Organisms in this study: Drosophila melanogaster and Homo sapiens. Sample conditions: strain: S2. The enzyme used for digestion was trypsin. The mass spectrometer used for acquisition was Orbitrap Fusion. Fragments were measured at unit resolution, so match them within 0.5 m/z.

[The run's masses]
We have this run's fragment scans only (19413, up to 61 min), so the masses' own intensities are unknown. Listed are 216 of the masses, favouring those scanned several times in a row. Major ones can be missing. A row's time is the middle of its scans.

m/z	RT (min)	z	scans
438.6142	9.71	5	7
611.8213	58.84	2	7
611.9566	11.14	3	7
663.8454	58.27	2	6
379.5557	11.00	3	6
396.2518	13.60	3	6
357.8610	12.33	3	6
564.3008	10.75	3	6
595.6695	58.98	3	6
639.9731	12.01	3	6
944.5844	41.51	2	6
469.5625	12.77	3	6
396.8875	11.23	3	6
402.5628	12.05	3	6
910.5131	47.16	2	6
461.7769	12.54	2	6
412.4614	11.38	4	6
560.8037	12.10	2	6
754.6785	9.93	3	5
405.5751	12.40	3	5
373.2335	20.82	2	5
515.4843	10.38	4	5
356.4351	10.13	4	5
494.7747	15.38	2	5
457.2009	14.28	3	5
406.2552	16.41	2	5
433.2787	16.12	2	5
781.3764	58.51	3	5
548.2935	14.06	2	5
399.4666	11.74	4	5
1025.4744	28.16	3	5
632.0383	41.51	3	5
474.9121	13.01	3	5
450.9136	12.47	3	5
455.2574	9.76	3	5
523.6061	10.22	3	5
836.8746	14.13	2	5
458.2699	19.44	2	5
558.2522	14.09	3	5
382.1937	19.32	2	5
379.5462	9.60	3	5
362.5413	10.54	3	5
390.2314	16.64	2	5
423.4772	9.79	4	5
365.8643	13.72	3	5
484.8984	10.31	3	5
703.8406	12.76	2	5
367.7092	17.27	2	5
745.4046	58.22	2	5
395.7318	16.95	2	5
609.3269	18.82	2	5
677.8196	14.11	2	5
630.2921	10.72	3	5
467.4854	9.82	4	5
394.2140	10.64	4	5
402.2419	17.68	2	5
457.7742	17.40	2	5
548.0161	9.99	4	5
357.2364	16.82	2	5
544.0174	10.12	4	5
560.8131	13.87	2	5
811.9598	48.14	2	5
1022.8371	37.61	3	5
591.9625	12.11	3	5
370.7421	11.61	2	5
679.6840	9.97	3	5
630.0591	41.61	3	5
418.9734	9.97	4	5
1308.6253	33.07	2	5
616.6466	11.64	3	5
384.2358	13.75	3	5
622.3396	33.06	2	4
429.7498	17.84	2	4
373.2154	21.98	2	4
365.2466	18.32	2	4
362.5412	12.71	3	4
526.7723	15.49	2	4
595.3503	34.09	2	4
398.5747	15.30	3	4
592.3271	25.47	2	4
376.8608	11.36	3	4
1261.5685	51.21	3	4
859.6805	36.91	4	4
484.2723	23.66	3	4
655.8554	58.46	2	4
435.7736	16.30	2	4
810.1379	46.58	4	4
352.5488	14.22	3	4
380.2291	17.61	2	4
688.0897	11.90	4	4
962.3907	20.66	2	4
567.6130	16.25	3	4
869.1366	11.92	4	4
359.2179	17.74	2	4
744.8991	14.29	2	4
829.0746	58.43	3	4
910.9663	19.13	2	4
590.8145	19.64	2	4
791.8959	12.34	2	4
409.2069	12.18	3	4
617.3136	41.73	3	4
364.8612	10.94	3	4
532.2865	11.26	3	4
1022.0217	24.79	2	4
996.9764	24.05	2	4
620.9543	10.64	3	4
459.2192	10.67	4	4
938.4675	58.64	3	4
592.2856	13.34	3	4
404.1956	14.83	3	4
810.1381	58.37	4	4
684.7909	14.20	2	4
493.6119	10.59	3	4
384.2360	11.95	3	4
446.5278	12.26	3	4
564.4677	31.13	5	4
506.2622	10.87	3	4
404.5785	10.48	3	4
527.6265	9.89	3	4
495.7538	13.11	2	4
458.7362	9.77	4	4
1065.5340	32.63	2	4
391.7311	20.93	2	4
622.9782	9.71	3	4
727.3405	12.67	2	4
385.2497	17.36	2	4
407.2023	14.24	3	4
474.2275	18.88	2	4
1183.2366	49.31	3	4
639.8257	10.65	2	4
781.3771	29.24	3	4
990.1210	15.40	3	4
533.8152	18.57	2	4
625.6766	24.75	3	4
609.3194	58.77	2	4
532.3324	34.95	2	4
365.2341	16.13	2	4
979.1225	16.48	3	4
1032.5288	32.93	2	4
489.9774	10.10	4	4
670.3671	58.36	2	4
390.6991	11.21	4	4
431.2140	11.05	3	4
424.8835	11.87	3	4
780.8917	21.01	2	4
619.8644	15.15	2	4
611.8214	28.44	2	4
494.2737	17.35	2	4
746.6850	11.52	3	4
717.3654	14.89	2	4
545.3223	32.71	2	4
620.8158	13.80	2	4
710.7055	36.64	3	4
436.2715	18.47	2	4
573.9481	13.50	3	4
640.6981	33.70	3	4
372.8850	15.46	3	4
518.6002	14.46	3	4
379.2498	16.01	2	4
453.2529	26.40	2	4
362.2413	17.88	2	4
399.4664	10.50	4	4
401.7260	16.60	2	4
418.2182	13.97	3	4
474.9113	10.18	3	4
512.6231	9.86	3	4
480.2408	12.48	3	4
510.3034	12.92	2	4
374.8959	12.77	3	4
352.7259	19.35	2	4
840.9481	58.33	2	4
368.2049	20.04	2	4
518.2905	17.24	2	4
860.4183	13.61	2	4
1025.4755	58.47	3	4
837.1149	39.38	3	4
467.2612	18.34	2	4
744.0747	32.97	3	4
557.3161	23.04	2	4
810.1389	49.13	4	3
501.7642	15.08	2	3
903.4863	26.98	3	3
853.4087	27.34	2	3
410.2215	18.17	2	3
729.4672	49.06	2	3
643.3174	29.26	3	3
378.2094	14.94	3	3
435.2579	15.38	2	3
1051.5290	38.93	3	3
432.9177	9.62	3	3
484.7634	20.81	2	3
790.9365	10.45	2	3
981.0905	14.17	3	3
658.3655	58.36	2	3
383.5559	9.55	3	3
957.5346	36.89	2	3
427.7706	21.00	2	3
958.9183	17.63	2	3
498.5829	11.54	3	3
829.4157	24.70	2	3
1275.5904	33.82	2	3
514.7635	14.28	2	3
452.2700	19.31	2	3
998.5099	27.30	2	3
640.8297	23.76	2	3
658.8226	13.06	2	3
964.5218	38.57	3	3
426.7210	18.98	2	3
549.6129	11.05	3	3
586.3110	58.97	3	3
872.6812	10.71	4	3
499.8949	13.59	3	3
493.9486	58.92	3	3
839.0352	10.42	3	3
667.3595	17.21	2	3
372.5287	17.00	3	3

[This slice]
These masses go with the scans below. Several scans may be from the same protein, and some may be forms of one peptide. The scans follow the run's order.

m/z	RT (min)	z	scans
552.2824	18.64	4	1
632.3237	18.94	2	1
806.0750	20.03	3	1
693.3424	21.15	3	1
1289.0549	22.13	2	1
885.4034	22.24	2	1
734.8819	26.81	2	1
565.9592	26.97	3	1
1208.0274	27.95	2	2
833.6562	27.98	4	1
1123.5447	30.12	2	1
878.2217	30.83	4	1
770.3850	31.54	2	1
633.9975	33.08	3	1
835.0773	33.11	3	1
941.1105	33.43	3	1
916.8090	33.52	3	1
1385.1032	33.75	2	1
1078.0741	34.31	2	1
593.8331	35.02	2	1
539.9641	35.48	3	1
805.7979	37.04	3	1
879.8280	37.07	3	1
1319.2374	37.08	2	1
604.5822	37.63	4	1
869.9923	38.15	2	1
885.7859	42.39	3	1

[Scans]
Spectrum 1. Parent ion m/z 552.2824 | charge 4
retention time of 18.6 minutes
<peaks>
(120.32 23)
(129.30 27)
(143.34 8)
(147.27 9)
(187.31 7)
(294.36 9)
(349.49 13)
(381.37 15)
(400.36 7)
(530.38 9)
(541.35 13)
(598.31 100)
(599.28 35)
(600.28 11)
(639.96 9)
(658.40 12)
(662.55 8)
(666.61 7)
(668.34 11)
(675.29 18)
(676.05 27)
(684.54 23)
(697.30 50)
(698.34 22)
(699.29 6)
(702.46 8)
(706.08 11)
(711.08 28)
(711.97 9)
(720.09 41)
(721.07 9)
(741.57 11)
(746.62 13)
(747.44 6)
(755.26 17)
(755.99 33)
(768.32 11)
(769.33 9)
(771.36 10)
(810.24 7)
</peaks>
Ranking:
* KITGPGNFIGHSGTAAVGC(+57.02)SFK (0.99)
Source protein: FACT complex subunit Ssrp1 (Ssrp, Q05344)
Ions assigned: immonium F = 120.32 | y1 = 147.27 | y2 = 294.36 | y3 = 381.37 | b4 = 400.36 | y4 = 541.35 | y5 = 598.31 | y5 isotope = 599.28 | y13^2 = 639.96 | b7 = 668.34 | b14^2 = 684.54 | y6 = 697.30 | y6 isotope = 698.34 | b15-H2O^2 = 711.08 | b15^2 = 720.09 | b16-H2O^2 = 746.62 | b16^2 = 755.26 | y7 = 768.32

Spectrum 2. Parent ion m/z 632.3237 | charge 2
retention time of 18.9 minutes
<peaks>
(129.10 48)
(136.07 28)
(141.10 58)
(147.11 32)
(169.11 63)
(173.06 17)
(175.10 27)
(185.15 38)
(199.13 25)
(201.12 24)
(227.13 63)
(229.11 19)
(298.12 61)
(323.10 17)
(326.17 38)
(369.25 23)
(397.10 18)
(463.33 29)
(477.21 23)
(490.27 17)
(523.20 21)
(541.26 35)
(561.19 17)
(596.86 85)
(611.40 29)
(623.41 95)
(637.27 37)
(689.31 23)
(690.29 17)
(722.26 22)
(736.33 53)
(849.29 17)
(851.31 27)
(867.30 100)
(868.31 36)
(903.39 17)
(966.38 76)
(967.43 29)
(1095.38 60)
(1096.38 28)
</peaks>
Ranking:
* APEVMVNNYVK (0.99)
Source protein: CG9273-PA (CG9273, C0MJ04)
Ions assigned: y1-H2O = 129.10 | immonium Y = 136.07 | a2 = 141.10 | y1 = 147.11 | b2 = 169.11 | y2-NH3 = 229.11 | b3 = 298.12 | a4 = 369.25 | b4 = 397.10 | y4 = 523.20 | y10^2 = 596.86 | precursor-H2O^2 = 623.41 | y5 = 637.27 | y6 = 736.33 | y7 = 867.30 | y7 isotope = 868.31 | y8 = 966.38 | y8 isotope = 967.43 | y9 = 1095.38 | y9 isotope = 1096.38

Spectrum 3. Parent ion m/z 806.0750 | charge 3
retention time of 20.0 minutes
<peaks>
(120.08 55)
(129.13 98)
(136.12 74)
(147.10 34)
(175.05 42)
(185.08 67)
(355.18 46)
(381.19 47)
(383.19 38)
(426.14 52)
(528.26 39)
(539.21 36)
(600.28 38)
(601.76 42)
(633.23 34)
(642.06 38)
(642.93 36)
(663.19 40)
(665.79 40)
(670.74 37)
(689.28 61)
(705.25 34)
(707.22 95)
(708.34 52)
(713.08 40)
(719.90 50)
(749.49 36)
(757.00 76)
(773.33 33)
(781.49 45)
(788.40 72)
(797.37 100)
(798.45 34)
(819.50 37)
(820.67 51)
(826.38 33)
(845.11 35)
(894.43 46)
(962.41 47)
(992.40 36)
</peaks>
Ranking: none found

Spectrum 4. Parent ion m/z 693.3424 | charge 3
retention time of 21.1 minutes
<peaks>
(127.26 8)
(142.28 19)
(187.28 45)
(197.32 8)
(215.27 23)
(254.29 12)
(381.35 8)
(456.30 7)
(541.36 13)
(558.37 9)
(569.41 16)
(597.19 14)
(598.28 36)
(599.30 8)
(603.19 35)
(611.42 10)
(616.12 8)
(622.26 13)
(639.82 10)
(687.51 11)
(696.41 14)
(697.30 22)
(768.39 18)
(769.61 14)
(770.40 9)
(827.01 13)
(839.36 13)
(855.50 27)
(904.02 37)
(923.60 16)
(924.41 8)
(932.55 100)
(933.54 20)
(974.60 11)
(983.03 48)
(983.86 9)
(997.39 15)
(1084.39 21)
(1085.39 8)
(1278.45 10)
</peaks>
Against scan 1, the neutral mass is about 128.10 Da lighter. Shared peaks include that scan's y3, y5, y6, y7 and y13^2.
Ranking:
* ITGPGNFIGHSGTAAVGC(+57.02)SFK (0.99)
Source protein: FACT complex subunit Ssrp1 (Ssrp, Q05344)
Ions assigned: a2 = 187.28 | b2-H2O = 197.32 | b2 = 215.27 | b3-H2O = 254.29 | y3 = 381.35 | y4 or b11^2 = 541.36 | y5 = 598.28 | y5 isotope = 599.30 | y18^3 = 603.19 | y12^2 or b13-H2O^2 = 611.42 | y19^3 = 622.26 | y13^2 = 639.82 | y14^2 = 696.41 | y6 = 697.30 | y7 = 768.39 | y16^2 = 827.01 | y8 = 839.36 | y17^2 = 855.50 | y18^2 = 904.02 | y19-H2O^2 or y9-NH3 = 923.60 | y19^2 = 932.55 | y20^2 = 983.03 | y10 = 997.39 | y11 = 1084.39 | y11 isotope = 1085.39 | y13 = 1278.45

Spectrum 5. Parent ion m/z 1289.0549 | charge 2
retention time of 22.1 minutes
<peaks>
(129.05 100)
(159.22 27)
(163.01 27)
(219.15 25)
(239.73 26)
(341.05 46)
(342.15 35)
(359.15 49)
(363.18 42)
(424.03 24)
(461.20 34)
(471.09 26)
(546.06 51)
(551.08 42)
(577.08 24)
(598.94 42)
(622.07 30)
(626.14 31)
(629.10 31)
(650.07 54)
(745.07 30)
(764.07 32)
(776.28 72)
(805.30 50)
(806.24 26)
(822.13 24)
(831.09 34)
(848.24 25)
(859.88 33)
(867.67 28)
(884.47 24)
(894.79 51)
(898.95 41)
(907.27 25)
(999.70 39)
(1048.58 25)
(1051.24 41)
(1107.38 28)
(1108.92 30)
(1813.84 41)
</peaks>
Ranking:
* SGYKDVDFGDSDNENEPDAYLAR (0.90)
Source protein: FACT complex subunit Ssrp1 (Ssrp, Q05344)
Ions assigned: y3-H2O = 341.05 | y3 = 359.15 | b5 = 551.08 | b11-H2O^2 = 577.08 | a6 = 622.07 | b6 = 650.07 | y7 = 805.30 | y7 isotope = 806.24 | b15^2 = 822.13 | a8 = 884.47 | y16^2 = 907.27 | y9 = 1048.58

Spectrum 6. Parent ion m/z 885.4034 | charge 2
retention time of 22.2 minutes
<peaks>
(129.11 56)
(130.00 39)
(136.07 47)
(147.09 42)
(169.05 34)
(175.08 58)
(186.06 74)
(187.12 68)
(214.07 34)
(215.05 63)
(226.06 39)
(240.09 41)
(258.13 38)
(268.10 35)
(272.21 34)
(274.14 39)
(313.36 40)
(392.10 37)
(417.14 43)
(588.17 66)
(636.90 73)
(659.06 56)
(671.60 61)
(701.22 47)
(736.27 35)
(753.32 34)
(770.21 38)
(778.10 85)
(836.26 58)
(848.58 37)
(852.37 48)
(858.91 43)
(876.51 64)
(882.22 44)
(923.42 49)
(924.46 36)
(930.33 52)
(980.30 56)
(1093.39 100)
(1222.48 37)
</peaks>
Ranking:
* MTDSLEYNDINAEVR (0.99)
Source protein: FACT complex subunit Ssrp1 (Ssrp, Q05344)
Ions assigned: immonium Y = 136.07 | y1 = 175.08 | b2-H2O = 215.05 | y2 = 274.14 | y5 = 588.17 | y6 = 701.22 | precursor-H2O^2 = 876.51 | y8 = 930.33 | y9 = 1093.39 | y10 = 1222.48

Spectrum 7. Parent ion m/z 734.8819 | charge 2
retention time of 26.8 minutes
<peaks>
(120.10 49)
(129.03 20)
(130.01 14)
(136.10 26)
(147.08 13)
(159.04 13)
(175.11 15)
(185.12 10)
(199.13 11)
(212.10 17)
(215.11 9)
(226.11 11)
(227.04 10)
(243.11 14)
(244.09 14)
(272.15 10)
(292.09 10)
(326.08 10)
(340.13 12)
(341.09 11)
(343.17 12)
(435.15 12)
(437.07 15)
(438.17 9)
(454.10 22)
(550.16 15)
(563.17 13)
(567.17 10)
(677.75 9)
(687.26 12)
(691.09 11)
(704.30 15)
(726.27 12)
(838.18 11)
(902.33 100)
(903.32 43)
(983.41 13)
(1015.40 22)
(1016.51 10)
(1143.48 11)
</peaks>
Ranking:
* NPNQLPTPGDLFR (0.99)
Source protein: Probable ATP-dependent RNA helicase CG8611 (CG8611, Q86B47)
Ions assigned: immonium F = 120.10 | y1 = 175.11 | b2 = 212.10 | b3 = 326.08 | y3 = 435.15 | b4-NH3 = 437.07 | b4 = 454.10 | y4 or b5-NH3 = 550.16 | b5 = 567.17 | y12^2 = 677.75 | y6-NH3 = 687.26 | y6 = 704.30 | y8 = 902.33 | y8 isotope = 903.32 | y9 = 1015.40 | y9 isotope = 1016.51 | y10 = 1143.48

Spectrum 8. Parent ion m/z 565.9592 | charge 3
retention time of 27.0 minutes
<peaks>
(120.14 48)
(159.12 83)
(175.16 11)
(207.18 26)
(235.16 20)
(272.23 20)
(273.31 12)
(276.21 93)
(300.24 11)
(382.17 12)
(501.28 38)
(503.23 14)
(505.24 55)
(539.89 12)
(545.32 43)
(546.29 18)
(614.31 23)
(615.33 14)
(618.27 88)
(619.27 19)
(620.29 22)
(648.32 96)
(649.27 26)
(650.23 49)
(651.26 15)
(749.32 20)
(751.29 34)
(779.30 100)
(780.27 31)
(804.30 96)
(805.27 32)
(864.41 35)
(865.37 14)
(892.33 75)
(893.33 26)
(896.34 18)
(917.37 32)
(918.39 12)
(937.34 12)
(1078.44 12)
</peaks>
Ranking:
* RATTAFMLWLNDTR (0.99)
Source protein: FACT complex subunit Ssrp1 (Ssrp, Q05344)
Ions assigned: immonium F = 120.14 | immonium W = 159.12 | y1 = 175.16 | y2 = 276.21 | b5 = 501.28 | y4 = 505.24 | b9^2 = 539.89 | y5 = 618.27 | y5 isotope = 619.27 | a6 = 620.29 | b6 = 648.32 | b6 isotope = 649.27 | b7 = 779.30 | b7 isotope = 780.27 | y6 = 804.30 | y6 isotope = 805.27 | b8 = 892.33 | b8 isotope = 893.33 | y7 = 917.37 | y7 isotope = 918.39 | b9 = 1078.44

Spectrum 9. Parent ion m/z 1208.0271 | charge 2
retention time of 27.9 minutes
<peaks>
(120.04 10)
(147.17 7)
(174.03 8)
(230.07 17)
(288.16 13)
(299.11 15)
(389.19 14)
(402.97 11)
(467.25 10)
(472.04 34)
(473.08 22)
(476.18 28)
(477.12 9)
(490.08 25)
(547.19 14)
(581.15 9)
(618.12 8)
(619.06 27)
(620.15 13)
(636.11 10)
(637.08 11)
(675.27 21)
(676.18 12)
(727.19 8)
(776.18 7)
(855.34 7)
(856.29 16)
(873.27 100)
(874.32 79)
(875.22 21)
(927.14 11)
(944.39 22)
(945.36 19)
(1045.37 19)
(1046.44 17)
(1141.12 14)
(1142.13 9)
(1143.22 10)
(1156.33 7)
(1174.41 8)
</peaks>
Ranking:
* (+42.01)-MNDSFGDFNATQTAPTGAASNQK (0.99)
Source protein: a variant or close relative of CG9273-PA (CG9273, C0MJ04)
Ions assigned: immonium F = 120.04 | y1 = 147.17 | b1 = 174.03 | b2 = 288.16 | y3 = 389.19 | b3 = 402.97 | b4-H2O = 472.04 | y4 = 476.18 | y4 isotope = 477.12 | b4 = 490.08 | y5 = 547.19 | y6 = 618.12 | b5-H2O = 619.06 | b5 = 637.08 | y7 = 675.27 | y8 = 776.18 | y9-H2O = 855.34 | y9-NH3 = 856.29 | y9 = 873.27 | y10 = 944.39 | y11 = 1045.37 | b10 = 1141.12 | b10 isotope = 1142.13 | y12-NH3 = 1156.33

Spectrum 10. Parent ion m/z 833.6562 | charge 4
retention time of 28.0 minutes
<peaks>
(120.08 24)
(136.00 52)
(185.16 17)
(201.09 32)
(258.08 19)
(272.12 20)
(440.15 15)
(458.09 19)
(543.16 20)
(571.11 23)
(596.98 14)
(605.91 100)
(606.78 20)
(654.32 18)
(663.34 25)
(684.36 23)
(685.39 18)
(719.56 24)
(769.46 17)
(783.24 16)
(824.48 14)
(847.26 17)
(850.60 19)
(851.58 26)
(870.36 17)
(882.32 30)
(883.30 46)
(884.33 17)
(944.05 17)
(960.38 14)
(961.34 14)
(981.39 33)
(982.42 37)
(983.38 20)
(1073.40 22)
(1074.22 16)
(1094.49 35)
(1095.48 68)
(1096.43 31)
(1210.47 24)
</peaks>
Ranking: no reliable match

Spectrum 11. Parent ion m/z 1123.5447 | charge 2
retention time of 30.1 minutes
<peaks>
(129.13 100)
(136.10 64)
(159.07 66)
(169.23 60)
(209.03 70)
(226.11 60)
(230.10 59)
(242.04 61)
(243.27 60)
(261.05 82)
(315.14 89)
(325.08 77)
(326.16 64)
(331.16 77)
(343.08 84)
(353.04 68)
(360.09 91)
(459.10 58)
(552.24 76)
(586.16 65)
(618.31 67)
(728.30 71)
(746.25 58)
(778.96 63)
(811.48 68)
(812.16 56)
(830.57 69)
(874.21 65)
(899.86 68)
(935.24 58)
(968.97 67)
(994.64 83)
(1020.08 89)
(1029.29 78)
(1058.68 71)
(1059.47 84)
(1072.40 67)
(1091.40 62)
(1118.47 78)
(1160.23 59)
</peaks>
Ranking:
* EMVELENTLEQEQEALVNK (0.60)
Source protein: AT08590p (Ccdc6, Q8IHE7), if the peptide is right
Ions assigned: b2 or y2 = 261.05 | b3 or y3 = 360.09 | b9 = 1059.47

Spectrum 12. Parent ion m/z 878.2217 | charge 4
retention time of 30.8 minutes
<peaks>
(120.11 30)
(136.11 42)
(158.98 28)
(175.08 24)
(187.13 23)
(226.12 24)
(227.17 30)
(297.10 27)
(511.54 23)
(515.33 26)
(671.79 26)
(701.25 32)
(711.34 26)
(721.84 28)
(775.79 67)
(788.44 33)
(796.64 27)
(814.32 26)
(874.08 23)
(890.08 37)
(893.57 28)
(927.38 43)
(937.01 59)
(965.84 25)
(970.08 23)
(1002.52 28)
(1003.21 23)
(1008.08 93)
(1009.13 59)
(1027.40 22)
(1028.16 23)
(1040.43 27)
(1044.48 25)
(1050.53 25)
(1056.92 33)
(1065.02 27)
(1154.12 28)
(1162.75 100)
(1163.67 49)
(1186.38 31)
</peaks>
Ranking:
* VGSVSGQDITLEPVLPNKPNVLDDAHLADNLIR (0.90)
Source protein: Uncharacterized protein, isoform A (EP2317, Q9VK42)
Ions assigned: y1 = 175.08 | b3-H2O = 226.12 | y4 = 515.33 | y6 = 701.25 | y21^3 = 775.79 | y7 = 814.32 | y24^3 = 890.08 | y16-H2O^2 or b26-H2O^3 = 893.57 | y25^3 or b10-NH3 = 927.38 | b27^3 = 937.01 | y26^3 = 965.84 | y18^2 = 1008.08 | b11-NH3 = 1040.43 | y29^3 = 1056.92 | y21-NH3^2 or y21-H2O^2 = 1154.12 | y21^2 = 1162.75 | b12 = 1186.38

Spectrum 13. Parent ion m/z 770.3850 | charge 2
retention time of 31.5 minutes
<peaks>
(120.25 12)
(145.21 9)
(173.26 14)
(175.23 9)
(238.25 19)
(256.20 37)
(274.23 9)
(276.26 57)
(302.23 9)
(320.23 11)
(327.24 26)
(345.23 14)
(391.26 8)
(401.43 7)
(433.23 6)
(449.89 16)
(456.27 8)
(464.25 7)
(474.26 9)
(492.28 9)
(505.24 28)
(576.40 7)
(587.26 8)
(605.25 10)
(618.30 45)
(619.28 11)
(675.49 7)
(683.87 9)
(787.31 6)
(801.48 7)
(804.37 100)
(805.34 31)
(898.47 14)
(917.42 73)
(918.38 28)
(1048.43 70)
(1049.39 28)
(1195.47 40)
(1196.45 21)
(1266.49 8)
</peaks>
Against scan 8, this peptide measures about 156.10 Da lighter. Shared peaks include scan 8's y1, y2, y4, y5, y6 and y7. Moved by the same mass: that scan's b5 to 345.23 (b4 here), b6 to 492.28 (b5 here).
Ranking:
* ATTAFMLWLNDTR (0.99)
Source protein: FACT complex subunit Ssrp1 (Ssrp, Q05344)
Ions assigned: immonium F = 120.25 | a2 = 145.21 | b2 = 173.26 | y1 = 175.23 | b3-H2O = 256.20 | b3 = 274.23 | y2 = 276.26 | b4-H2O = 327.24 | b4 = 345.23 | y3 = 391.26 | a5 = 464.25 | b5-H2O = 474.26 | b5 = 492.28 | y4 = 505.24 | b6-H2O = 605.25 | y5 = 618.30 | y5 isotope = 619.28 | y11-H2O^2 = 675.49 | y6-NH3 = 787.31 | y6 = 804.37 | y6 isotope = 805.34 | y7 = 917.42 | y7 isotope = 918.38 | y8 = 1048.43 | y8 isotope = 1049.39 | y9 = 1195.47 | y9 isotope = 1196.45 | y10 = 1266.49

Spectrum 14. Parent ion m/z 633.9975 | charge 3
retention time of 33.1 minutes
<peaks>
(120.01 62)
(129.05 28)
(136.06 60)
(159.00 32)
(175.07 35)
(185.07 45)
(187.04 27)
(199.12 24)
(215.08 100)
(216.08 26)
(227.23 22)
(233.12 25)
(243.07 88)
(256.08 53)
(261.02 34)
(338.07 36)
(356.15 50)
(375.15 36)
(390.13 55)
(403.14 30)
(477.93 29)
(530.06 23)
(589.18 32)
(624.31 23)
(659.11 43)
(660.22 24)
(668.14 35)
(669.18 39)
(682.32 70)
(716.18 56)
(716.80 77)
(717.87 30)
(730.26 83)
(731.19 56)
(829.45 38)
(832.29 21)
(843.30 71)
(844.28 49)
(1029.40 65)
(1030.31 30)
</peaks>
Ranking:
* ELLLPSAFWIAEMHSR (0.99)
Source protein: GH16847p (Tbc1d8-9, Q9VP46)
Ions assigned: immonium F = 120.01 | immonium W = 159.00 | y1 = 175.07 | a2 = 215.08 | b2 = 243.07 | b3 = 356.15 | y12^3 = 477.93 | y4 = 530.06 | y9^2 = 589.18 | y10^2 = 624.31 | y5 = 659.11 | y11^2 = 668.14 | y12^2 = 716.80 | y6 = 730.26 | y14^2 = 829.45 | y7 = 843.30 | y7 isotope = 844.28 | y8 = 1029.40 | y8 isotope = 1030.31

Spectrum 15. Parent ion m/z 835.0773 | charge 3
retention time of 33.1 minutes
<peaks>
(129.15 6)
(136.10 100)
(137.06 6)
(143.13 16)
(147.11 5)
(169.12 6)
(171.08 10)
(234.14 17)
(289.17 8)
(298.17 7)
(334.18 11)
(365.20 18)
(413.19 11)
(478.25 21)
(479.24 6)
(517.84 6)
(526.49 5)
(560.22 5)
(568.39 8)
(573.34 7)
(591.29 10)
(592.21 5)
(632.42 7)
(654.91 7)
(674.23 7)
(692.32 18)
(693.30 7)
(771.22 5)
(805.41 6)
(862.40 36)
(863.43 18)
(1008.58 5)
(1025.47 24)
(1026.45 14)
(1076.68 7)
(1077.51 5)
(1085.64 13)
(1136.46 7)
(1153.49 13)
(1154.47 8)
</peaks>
Ranking:
* GIYPAEDFNNTQQYGLTILMSK (0.99)
Source protein: Mitotic spindle assembly checkpoint protein MAD2A (mad2, Q9VRQ2)
Ions assigned: y1-H2O = 129.15 | immonium Y = 136.10 | a2 = 143.13 | y1 = 147.11 | b2 = 171.08 | y2 = 234.14 | b3 = 334.18 | y3 = 365.20 | b4-H2O = 413.19 | y4 = 478.25 | y4 isotope = 479.24 | y5-H2O = 573.34 | y5 = 591.29 | y5 isotope = 592.21 | y11-H2O^2 = 632.42 | y6 = 692.32 | y6 isotope = 693.30 | y7 = 805.41 | y8 = 862.40 | y8 isotope = 863.43 | y9-NH3 = 1008.58 | y9 = 1025.47 | y9 isotope = 1026.45 | y19^2 = 1085.64 | y10-NH3 = 1136.46 | y10 = 1153.49 | y10 isotope = 1154.47

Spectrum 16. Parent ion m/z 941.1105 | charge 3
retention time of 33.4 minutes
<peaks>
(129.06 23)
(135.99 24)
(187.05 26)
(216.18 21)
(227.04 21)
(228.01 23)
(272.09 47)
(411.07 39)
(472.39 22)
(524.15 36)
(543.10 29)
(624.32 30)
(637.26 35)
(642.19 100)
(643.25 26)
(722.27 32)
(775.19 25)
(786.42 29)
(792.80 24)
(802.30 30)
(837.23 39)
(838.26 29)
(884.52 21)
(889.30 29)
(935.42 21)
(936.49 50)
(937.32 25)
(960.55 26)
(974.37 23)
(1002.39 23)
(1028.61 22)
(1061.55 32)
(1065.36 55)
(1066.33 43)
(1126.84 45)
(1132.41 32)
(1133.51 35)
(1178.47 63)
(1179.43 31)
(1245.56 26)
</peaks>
Ranking:
* QSDPDVPSTSAAMENIIEVDYSSLPR (0.90)
Source protein: Structural maintenance of chromosomes protein (SMC1, Q9VCD8)
Ions assigned: immonium Y = 135.99 | y2 = 272.09 | b4-NH3 = 411.07 | y4 = 472.39 | b5 = 543.10 | b6 = 642.19 | b6 isotope = 643.25 | y6 = 722.27 | y7 = 837.23 | y8 = 936.49 | y8 isotope = 937.32 | y9 = 1065.36 | y9 isotope = 1066.33 | b21^2 = 1132.41 | y10 = 1178.47 | y10 isotope = 1179.43

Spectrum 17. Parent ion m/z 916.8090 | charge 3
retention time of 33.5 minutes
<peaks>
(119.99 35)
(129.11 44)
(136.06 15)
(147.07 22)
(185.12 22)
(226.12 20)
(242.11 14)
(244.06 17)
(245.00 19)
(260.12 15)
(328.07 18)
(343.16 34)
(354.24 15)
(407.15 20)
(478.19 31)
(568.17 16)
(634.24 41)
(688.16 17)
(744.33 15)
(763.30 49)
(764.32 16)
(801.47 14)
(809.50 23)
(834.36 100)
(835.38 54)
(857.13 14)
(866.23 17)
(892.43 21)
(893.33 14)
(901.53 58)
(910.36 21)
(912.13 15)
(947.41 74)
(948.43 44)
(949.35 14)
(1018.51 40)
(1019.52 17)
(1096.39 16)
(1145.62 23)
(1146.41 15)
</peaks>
Ranking:
* KLTPQQLTGEDEFDQAIAEGVAFIK (0.99)
Source protein: Thioredoxin domain-containing protein 5 homolog (prtp, Q9VYV3)
Ions assigned: immonium F = 119.99 | y1 = 147.07 | b2 = 242.11 | y2 = 260.12 | b3 = 343.16 | y3 = 407.15 | y4 = 478.19 | b5 = 568.17 | y6 = 634.24 | b13^2 = 744.33 | y7 = 763.30 | y7 isotope = 764.32 | b7 = 809.50 | y8 = 834.36 | y8 isotope = 835.38 | b15^2 = 866.23 | b8-H2O or b16-H2O^2 = 892.43 | b16^2 = 901.53 | b8 = 910.36 | y9 = 947.41 | y9 isotope = 948.43 | y10 = 1018.51 | y10 isotope = 1019.52 | b10 = 1096.39

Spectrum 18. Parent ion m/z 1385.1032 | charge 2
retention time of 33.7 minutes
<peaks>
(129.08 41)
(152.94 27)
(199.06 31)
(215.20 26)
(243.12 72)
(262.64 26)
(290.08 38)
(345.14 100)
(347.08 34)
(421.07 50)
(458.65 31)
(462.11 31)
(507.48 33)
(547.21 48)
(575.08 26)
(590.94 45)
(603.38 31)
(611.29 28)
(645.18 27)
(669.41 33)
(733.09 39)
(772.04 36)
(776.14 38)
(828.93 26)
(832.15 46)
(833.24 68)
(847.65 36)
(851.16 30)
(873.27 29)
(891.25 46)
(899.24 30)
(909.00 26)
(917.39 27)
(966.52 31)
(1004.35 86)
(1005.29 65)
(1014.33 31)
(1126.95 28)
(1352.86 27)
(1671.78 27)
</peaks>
Ranking:
* EVLEC(+57.02)WDFNMQAELGDGDISDPTK (0.60)
Source protein: Mitotic spindle assembly checkpoint protein MAD2A (mad2, Q9VRQ2), if the peptide is right
Ions assigned: y1-H2O = 129.08 | y3 = 345.14 | y5 = 547.21 | y8 = 832.15 | y10 = 1004.35 | y10 isotope = 1005.29

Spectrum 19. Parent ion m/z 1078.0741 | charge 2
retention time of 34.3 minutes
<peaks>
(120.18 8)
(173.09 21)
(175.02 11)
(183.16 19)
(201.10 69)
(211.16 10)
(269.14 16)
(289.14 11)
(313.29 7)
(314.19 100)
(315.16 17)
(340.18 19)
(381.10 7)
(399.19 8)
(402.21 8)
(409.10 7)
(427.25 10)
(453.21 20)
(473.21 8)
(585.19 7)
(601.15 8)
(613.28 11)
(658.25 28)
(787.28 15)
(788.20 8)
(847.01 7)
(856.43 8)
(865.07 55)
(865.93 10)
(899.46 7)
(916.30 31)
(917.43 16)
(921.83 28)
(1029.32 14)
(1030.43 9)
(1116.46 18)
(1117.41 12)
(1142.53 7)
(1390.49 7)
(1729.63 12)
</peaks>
Ranking:
* SILLPIELC(+57.02)SIEEGQALNR (0.99)
Source protein: Protein argonaute-2 (AGO2, Q9VUQ5)
Ions assigned: a2 = 173.09 | y1 = 175.02 | b2-H2O = 183.16 | b2 = 201.10 | y2 = 289.14 | b3 = 314.19 | a4 = 399.19 | y3 = 402.21 | b4-H2O = 409.10 | b4 = 427.25 | y4 = 473.21 | y5 = 601.15 | y6 = 658.25 | y7 = 787.28 | y7 isotope = 788.20 | y15^2 = 865.07 | y8-NH3 = 899.46 | y8 = 916.30 | y8 isotope = 917.43 | y16^2 = 921.83 | y9 = 1029.32 | y9 isotope = 1030.43 | y10 = 1116.46 | y10 isotope = 1117.41

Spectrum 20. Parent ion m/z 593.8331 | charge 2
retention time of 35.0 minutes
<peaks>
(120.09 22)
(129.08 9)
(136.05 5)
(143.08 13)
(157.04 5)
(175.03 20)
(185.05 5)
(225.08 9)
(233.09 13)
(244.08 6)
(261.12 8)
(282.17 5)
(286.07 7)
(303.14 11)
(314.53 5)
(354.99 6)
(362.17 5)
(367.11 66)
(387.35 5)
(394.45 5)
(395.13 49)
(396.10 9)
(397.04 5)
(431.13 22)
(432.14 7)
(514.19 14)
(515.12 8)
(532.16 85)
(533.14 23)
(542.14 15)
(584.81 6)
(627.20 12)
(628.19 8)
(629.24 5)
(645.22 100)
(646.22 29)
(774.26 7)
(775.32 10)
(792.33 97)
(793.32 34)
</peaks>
Ranking:
* (-17.03)-QLGLFLTQQR (0.99)
Source protein: FI03247p (CG13151-RA, C5WLU7)
Ions assigned: immonium F = 120.09 | y1-H2O = 157.04 | y1 = 175.03 | b2 = 225.08 | b3 = 282.17 | y2-NH3 = 286.07 | y2 = 303.14 | a4 = 367.11 | b4 = 395.13 | b4 isotope = 396.10 | y3 = 431.13 | y3 isotope = 432.14 | y4-H2O or a5 = 514.19 | y4 = 532.16 | y4 isotope = 533.14 | b5 = 542.14 | precursor-H2O^2 = 584.81 | y5-H2O or a6 = 627.20 | y5 = 645.22 | y5 isotope = 646.22 | y6-H2O = 774.26 | y6-NH3 = 775.32 | y6 = 792.33 | y6 isotope = 793.32

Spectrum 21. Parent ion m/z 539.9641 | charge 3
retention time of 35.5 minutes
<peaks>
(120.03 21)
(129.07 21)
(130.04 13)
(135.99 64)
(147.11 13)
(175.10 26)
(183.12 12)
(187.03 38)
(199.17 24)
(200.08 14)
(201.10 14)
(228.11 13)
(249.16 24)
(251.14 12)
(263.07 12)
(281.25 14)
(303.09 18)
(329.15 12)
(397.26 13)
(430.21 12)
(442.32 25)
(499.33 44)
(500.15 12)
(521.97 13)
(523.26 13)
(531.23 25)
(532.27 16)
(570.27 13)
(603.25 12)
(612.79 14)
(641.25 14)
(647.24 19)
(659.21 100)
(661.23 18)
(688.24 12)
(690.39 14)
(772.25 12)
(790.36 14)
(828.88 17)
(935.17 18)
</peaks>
Ranking:
* TINLLQYIC(+57.02)GLGPR (0.99)
Source protein: Transcription elongation factor SPT6 (Spt6, Q9W420)
Ions assigned: immonium Y = 135.99 | y1 = 175.10 | a2 = 187.03 | b3 or y3 = 329.15 | y4 = 442.32 | y5 = 499.33 | y5 isotope = 500.15 | y6 = 659.21

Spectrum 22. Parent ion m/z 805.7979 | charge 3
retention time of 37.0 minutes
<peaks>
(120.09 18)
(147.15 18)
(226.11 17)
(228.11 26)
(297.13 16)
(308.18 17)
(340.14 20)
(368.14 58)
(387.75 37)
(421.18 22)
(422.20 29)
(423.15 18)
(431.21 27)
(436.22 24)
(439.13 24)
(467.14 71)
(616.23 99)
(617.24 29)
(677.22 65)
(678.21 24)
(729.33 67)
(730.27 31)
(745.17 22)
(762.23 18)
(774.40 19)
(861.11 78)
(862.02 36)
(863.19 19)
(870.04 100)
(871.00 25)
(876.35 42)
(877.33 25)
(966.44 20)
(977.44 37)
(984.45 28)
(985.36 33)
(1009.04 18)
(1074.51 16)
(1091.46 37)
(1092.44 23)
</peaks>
Ranking:
* VAGPAAPLPPIIGGLNTFLGQGQVK (0.99)
Source protein: FI22004p1 (cg7879, Q9W0D6)
Ions assigned: immonium F = 120.09 | y1 = 147.15 | b3 or y2-H2O = 228.11 | a4 = 297.13 | a5 = 368.14 | b9^2 = 387.75 | y4 = 431.21 | b10^2 = 436.22 | a6 or y8^2 = 439.13 | b6 = 467.14 | y6 = 616.23 | y6 isotope = 617.24 | b8 = 677.22 | b8 isotope = 678.21 | y7 = 729.33 | y7 isotope = 730.27 | b9 = 774.40 | y17^2 = 870.04 | y8 = 876.35 | y8 isotope = 877.33 | y9 = 977.44 | b11 = 984.45 | y10-NH3 = 1074.51 | y10 = 1091.46 | y10 isotope = 1092.44

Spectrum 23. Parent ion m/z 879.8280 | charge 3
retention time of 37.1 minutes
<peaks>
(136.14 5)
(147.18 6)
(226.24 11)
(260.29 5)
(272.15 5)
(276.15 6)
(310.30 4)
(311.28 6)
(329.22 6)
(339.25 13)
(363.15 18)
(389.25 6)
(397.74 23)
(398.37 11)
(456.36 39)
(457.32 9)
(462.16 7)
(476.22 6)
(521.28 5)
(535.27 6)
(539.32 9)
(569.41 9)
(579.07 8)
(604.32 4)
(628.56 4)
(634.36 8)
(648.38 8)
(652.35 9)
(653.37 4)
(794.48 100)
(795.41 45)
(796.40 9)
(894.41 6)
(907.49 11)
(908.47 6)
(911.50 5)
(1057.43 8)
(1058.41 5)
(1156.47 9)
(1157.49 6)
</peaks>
Ranking:
* IGGTPIIGGQYVVSC(+57.02)DLIPQLPVIK (0.99)
Source protein: Cathepsin D (cathD, Q7K485)
Ions assigned: immonium Y = 136.14 | y1 = 147.18 | y2 = 260.29 | b4-H2O = 311.28 | b4 = 329.22 | y7^2 = 397.74 | y4 = 456.36 | y4 isotope = 457.32 | b6-H2O = 521.28 | b6 = 539.32 | y5 = 569.41 | b12^2 = 579.07 | b13^2 = 628.56 | b7-H2O = 634.36 | y11^2 = 648.38 | b7 = 652.35 | b7 isotope = 653.37 | y7 = 794.48 | y7 isotope = 795.41 | b10 = 894.41 | y8 = 907.49 | y8 isotope = 908.47 | b11 = 1057.43 | b11 isotope = 1058.41 | b12 = 1156.47 | b12 isotope = 1157.49

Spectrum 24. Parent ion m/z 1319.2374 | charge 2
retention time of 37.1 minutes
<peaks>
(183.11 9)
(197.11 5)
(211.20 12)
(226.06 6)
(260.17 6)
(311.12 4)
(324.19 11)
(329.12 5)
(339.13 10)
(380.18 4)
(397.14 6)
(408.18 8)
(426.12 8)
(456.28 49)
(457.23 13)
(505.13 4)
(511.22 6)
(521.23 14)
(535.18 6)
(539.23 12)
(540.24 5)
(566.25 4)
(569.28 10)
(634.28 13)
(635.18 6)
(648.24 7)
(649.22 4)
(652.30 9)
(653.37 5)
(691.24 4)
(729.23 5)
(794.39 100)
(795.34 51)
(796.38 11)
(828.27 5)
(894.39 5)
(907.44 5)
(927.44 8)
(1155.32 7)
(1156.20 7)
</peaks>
The same neutral mass as scan 23, at another charge and at about the same time. The peaks in common include that scan's b6, b7, b10, y2, y4, y5, y7 and y8.
Ranking:
* IGGTPIIGGQYVVSC(+57.02)DLIPQLPVIK (0.90)
Source protein: Cathepsin D (cathD, Q7K485)
Ions assigned: y2 = 260.17 | b4-H2O = 311.12 | b4 = 329.12 | b5-H2O = 408.18 | b5 = 426.12 | y4 = 456.28 | y4 isotope = 457.23 | a6 = 511.22 | b6-H2O = 521.23 | b6 = 539.23 | b6 isotope = 540.24 | y5 = 569.28 | b7-H2O = 634.28 | b7-H2O isotope = 635.18 | b7 = 652.30 | b7 isotope = 653.37 | b8-H2O = 691.24 | y7 = 794.39 | y7 isotope = 795.34 | b10 = 894.39 | y8 = 907.44 | y16-H2O^2 = 927.44

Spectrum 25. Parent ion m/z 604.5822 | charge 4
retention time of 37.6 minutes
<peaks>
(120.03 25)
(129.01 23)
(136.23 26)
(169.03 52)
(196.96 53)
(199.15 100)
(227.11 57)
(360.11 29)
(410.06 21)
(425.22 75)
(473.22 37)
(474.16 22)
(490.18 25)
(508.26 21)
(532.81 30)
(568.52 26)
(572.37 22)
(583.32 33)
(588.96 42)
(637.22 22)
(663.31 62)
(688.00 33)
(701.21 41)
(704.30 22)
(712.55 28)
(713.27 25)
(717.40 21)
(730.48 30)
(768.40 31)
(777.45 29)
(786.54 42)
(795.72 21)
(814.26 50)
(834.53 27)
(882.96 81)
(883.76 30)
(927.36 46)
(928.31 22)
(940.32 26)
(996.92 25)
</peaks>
Ranking:
* LLPVLDPNEVC(+57.02)THLLEVLNAR (0.99)
Source protein: CG9273-PA (CG9273, C0MJ04)
Ions assigned: a2 = 199.15 | b2 = 227.11 | y3 = 360.11 | y4 = 473.22 | a5 = 508.26 | y9^2 = 532.81 | y5 = 572.37 | y10^2 = 583.32 | y15^3 = 588.96 | y11^2 = 663.31 | y6 = 701.21 | y12-NH3^2 or y12-H2O^2 = 704.30 | y12^2 = 712.55 | y20^3 or y13-H2O^2 = 768.40 | y13^2 = 777.45 | y7 = 814.26 | y14^2 = 834.53 | y15^2 = 882.96 | y8 = 927.36 | y8 isotope = 928.31 | y16^2 = 940.32 | y17^2 = 996.92

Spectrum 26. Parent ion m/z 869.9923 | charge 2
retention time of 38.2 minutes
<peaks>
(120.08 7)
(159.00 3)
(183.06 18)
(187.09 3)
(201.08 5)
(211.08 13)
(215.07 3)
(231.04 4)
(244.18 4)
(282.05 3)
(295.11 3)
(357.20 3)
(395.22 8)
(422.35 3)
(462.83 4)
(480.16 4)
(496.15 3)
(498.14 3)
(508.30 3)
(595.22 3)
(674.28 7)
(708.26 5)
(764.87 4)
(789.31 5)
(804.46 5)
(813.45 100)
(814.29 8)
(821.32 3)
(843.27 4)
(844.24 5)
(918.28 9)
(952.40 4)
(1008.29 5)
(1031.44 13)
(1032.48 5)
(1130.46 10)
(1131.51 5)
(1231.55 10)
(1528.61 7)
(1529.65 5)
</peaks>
Ranking:
* IPPSITVLEDLIIC(+57.02)R (0.99)
Source protein: Myb-binding protein 1A (Mybbp1A, Q9W5E4)
Ions assigned: a2 = 183.06 | b2 = 211.08 | b4 = 395.22 | a5 = 480.16 | b5 = 508.30 | y5 = 674.28 | b7 = 708.26 | y13^2 = 764.87 | y6 = 789.31 | y14^2 = 813.45 | b8 = 821.32 | y7 = 918.28 | y8 = 1031.44 | y8 isotope = 1032.48 | y9 = 1130.46 | y9 isotope = 1131.51 | y10 = 1231.55 | y13 = 1528.61 | y13 isotope = 1529.65

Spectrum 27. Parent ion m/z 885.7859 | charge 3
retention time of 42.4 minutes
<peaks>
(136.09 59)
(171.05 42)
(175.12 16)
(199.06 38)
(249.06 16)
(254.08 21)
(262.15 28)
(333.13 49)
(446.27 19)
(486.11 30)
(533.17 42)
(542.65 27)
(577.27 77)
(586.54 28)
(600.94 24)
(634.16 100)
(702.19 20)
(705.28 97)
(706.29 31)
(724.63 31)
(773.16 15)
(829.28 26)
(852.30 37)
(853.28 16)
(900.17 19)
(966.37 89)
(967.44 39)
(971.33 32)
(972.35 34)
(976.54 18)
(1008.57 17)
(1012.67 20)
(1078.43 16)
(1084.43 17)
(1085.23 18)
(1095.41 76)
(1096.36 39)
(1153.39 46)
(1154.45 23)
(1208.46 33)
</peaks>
Ranking:
* VVAGGGC(+57.02)VEAALSIYLENFATSLASR (0.99)
Source protein: T-complex protein 1 subunit alpha (CCT1, P12613)
Ions assigned: immonium Y = 136.09 | a2 = 171.05 | y1 = 175.12 | b2 = 199.06 | y2 = 262.15 | y3 = 333.13 | y4 = 446.27 | y5 = 533.17 | b12^2 = 542.65 | b13-H2O^2 = 577.27 | b13^2 = 586.54 | y6 = 634.16 | y7 = 705.28 | y7 isotope = 706.29 | b15^2 = 724.63 | b9 = 829.28 | y8 = 852.30 | y8 isotope = 853.28 | b10 = 900.17 | y9 = 966.37 | y9 isotope = 967.44 | b11 = 971.33 | y10-NH3 = 1078.43 | b12 = 1084.43 | y10 = 1095.41 | y10 isotope = 1096.36 | y11 = 1208.46

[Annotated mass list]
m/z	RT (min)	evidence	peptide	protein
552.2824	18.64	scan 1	KITGPGNFIGHSGTAAVGC(+57.02)SFK	Ssrp
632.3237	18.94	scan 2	APEVMVNNYVK	CG9273-PA (C0MJ04)
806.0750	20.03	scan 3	unknown	-
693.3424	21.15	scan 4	ITGPGNFIGHSGTAAVGC(+57.02)SFK	Ssrp
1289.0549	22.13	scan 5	SGYKDVDFGDSDNENEPDAYLAR	Ssrp
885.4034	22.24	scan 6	MTDSLEYNDINAEVR	Ssrp
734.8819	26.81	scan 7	NPNQLPTPGDLFR	CG8611
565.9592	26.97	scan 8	RATTAFMLWLNDTR	Ssrp
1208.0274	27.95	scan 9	(+42.01)-MNDSFGDFNATQTAPTGAASNQK	a variant or close relative of CG9273-PA (C0MJ04)
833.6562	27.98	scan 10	unknown	-
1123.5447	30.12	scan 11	EMVELENTLEQEQEALVNK (uncertain)	Ccdc6, if the peptide is right
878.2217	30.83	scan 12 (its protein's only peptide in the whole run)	VGSVSGQDITLEPVLPNKPNVLDDAHLADNLIR	Uncharacterized protein, isoform A (Q9VK42) (rests on one peptide)
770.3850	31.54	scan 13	ATTAFMLWLNDTR	Ssrp
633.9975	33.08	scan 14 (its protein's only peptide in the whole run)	ELLLPSAFWIAEMHSR	Tbc1d8-9 (rests on one peptide)
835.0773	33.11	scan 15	GIYPAEDFNNTQQYGLTILMSK	mad2
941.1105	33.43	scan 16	QSDPDVPSTSAAMENIIEVDYSSLPR	SMC1
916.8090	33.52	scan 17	KLTPQQLTGEDEFDQAIAEGVAFIK	prtp
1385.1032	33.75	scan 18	EVLEC(+57.02)WDFNMQAELGDGDISDPTK (uncertain)	mad2, if the peptide is right
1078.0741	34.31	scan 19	SILLPIELC(+57.02)SIEEGQALNR	AGO2
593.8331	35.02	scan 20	(-17.03)-QLGLFLTQQR	FI03247p (C5WLU7)
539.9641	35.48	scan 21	TINLLQYIC(+57.02)GLGPR	Spt6
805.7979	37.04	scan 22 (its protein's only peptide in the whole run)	VAGPAAPLPPIIGGLNTFLGQGQVK	FI22004p1 (Q9W0D6) (rests on one peptide)
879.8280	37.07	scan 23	IGGTPIIGGQYVVSC(+57.02)DLIPQLPVIK	cathD
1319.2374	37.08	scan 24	IGGTPIIGGQYVVSC(+57.02)DLIPQLPVIK	cathD
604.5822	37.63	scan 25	LLPVLDPNEVC(+57.02)THLLEVLNAR	CG9273-PA (C0MJ04)
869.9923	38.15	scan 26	IPPSITVLEDLIIC(+57.02)R	Mybbp1A
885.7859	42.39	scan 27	VVAGGGC(+57.02)VEAALSIYLENFATSLASR	CCT1

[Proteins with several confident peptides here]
- Scans 1, 4, 5, 6, 8 and 13: 6 peptides of FACT complex subunit Ssrp1 (Ssrp, Q05344). These scans cover residues 1-15, 325-346, 433-455 and 557-570 of its 723 residues.
- Scans 2, 9 and 25: 3 peptides of CG9273-PA (CG9273, C0MJ04) or of its close relatives.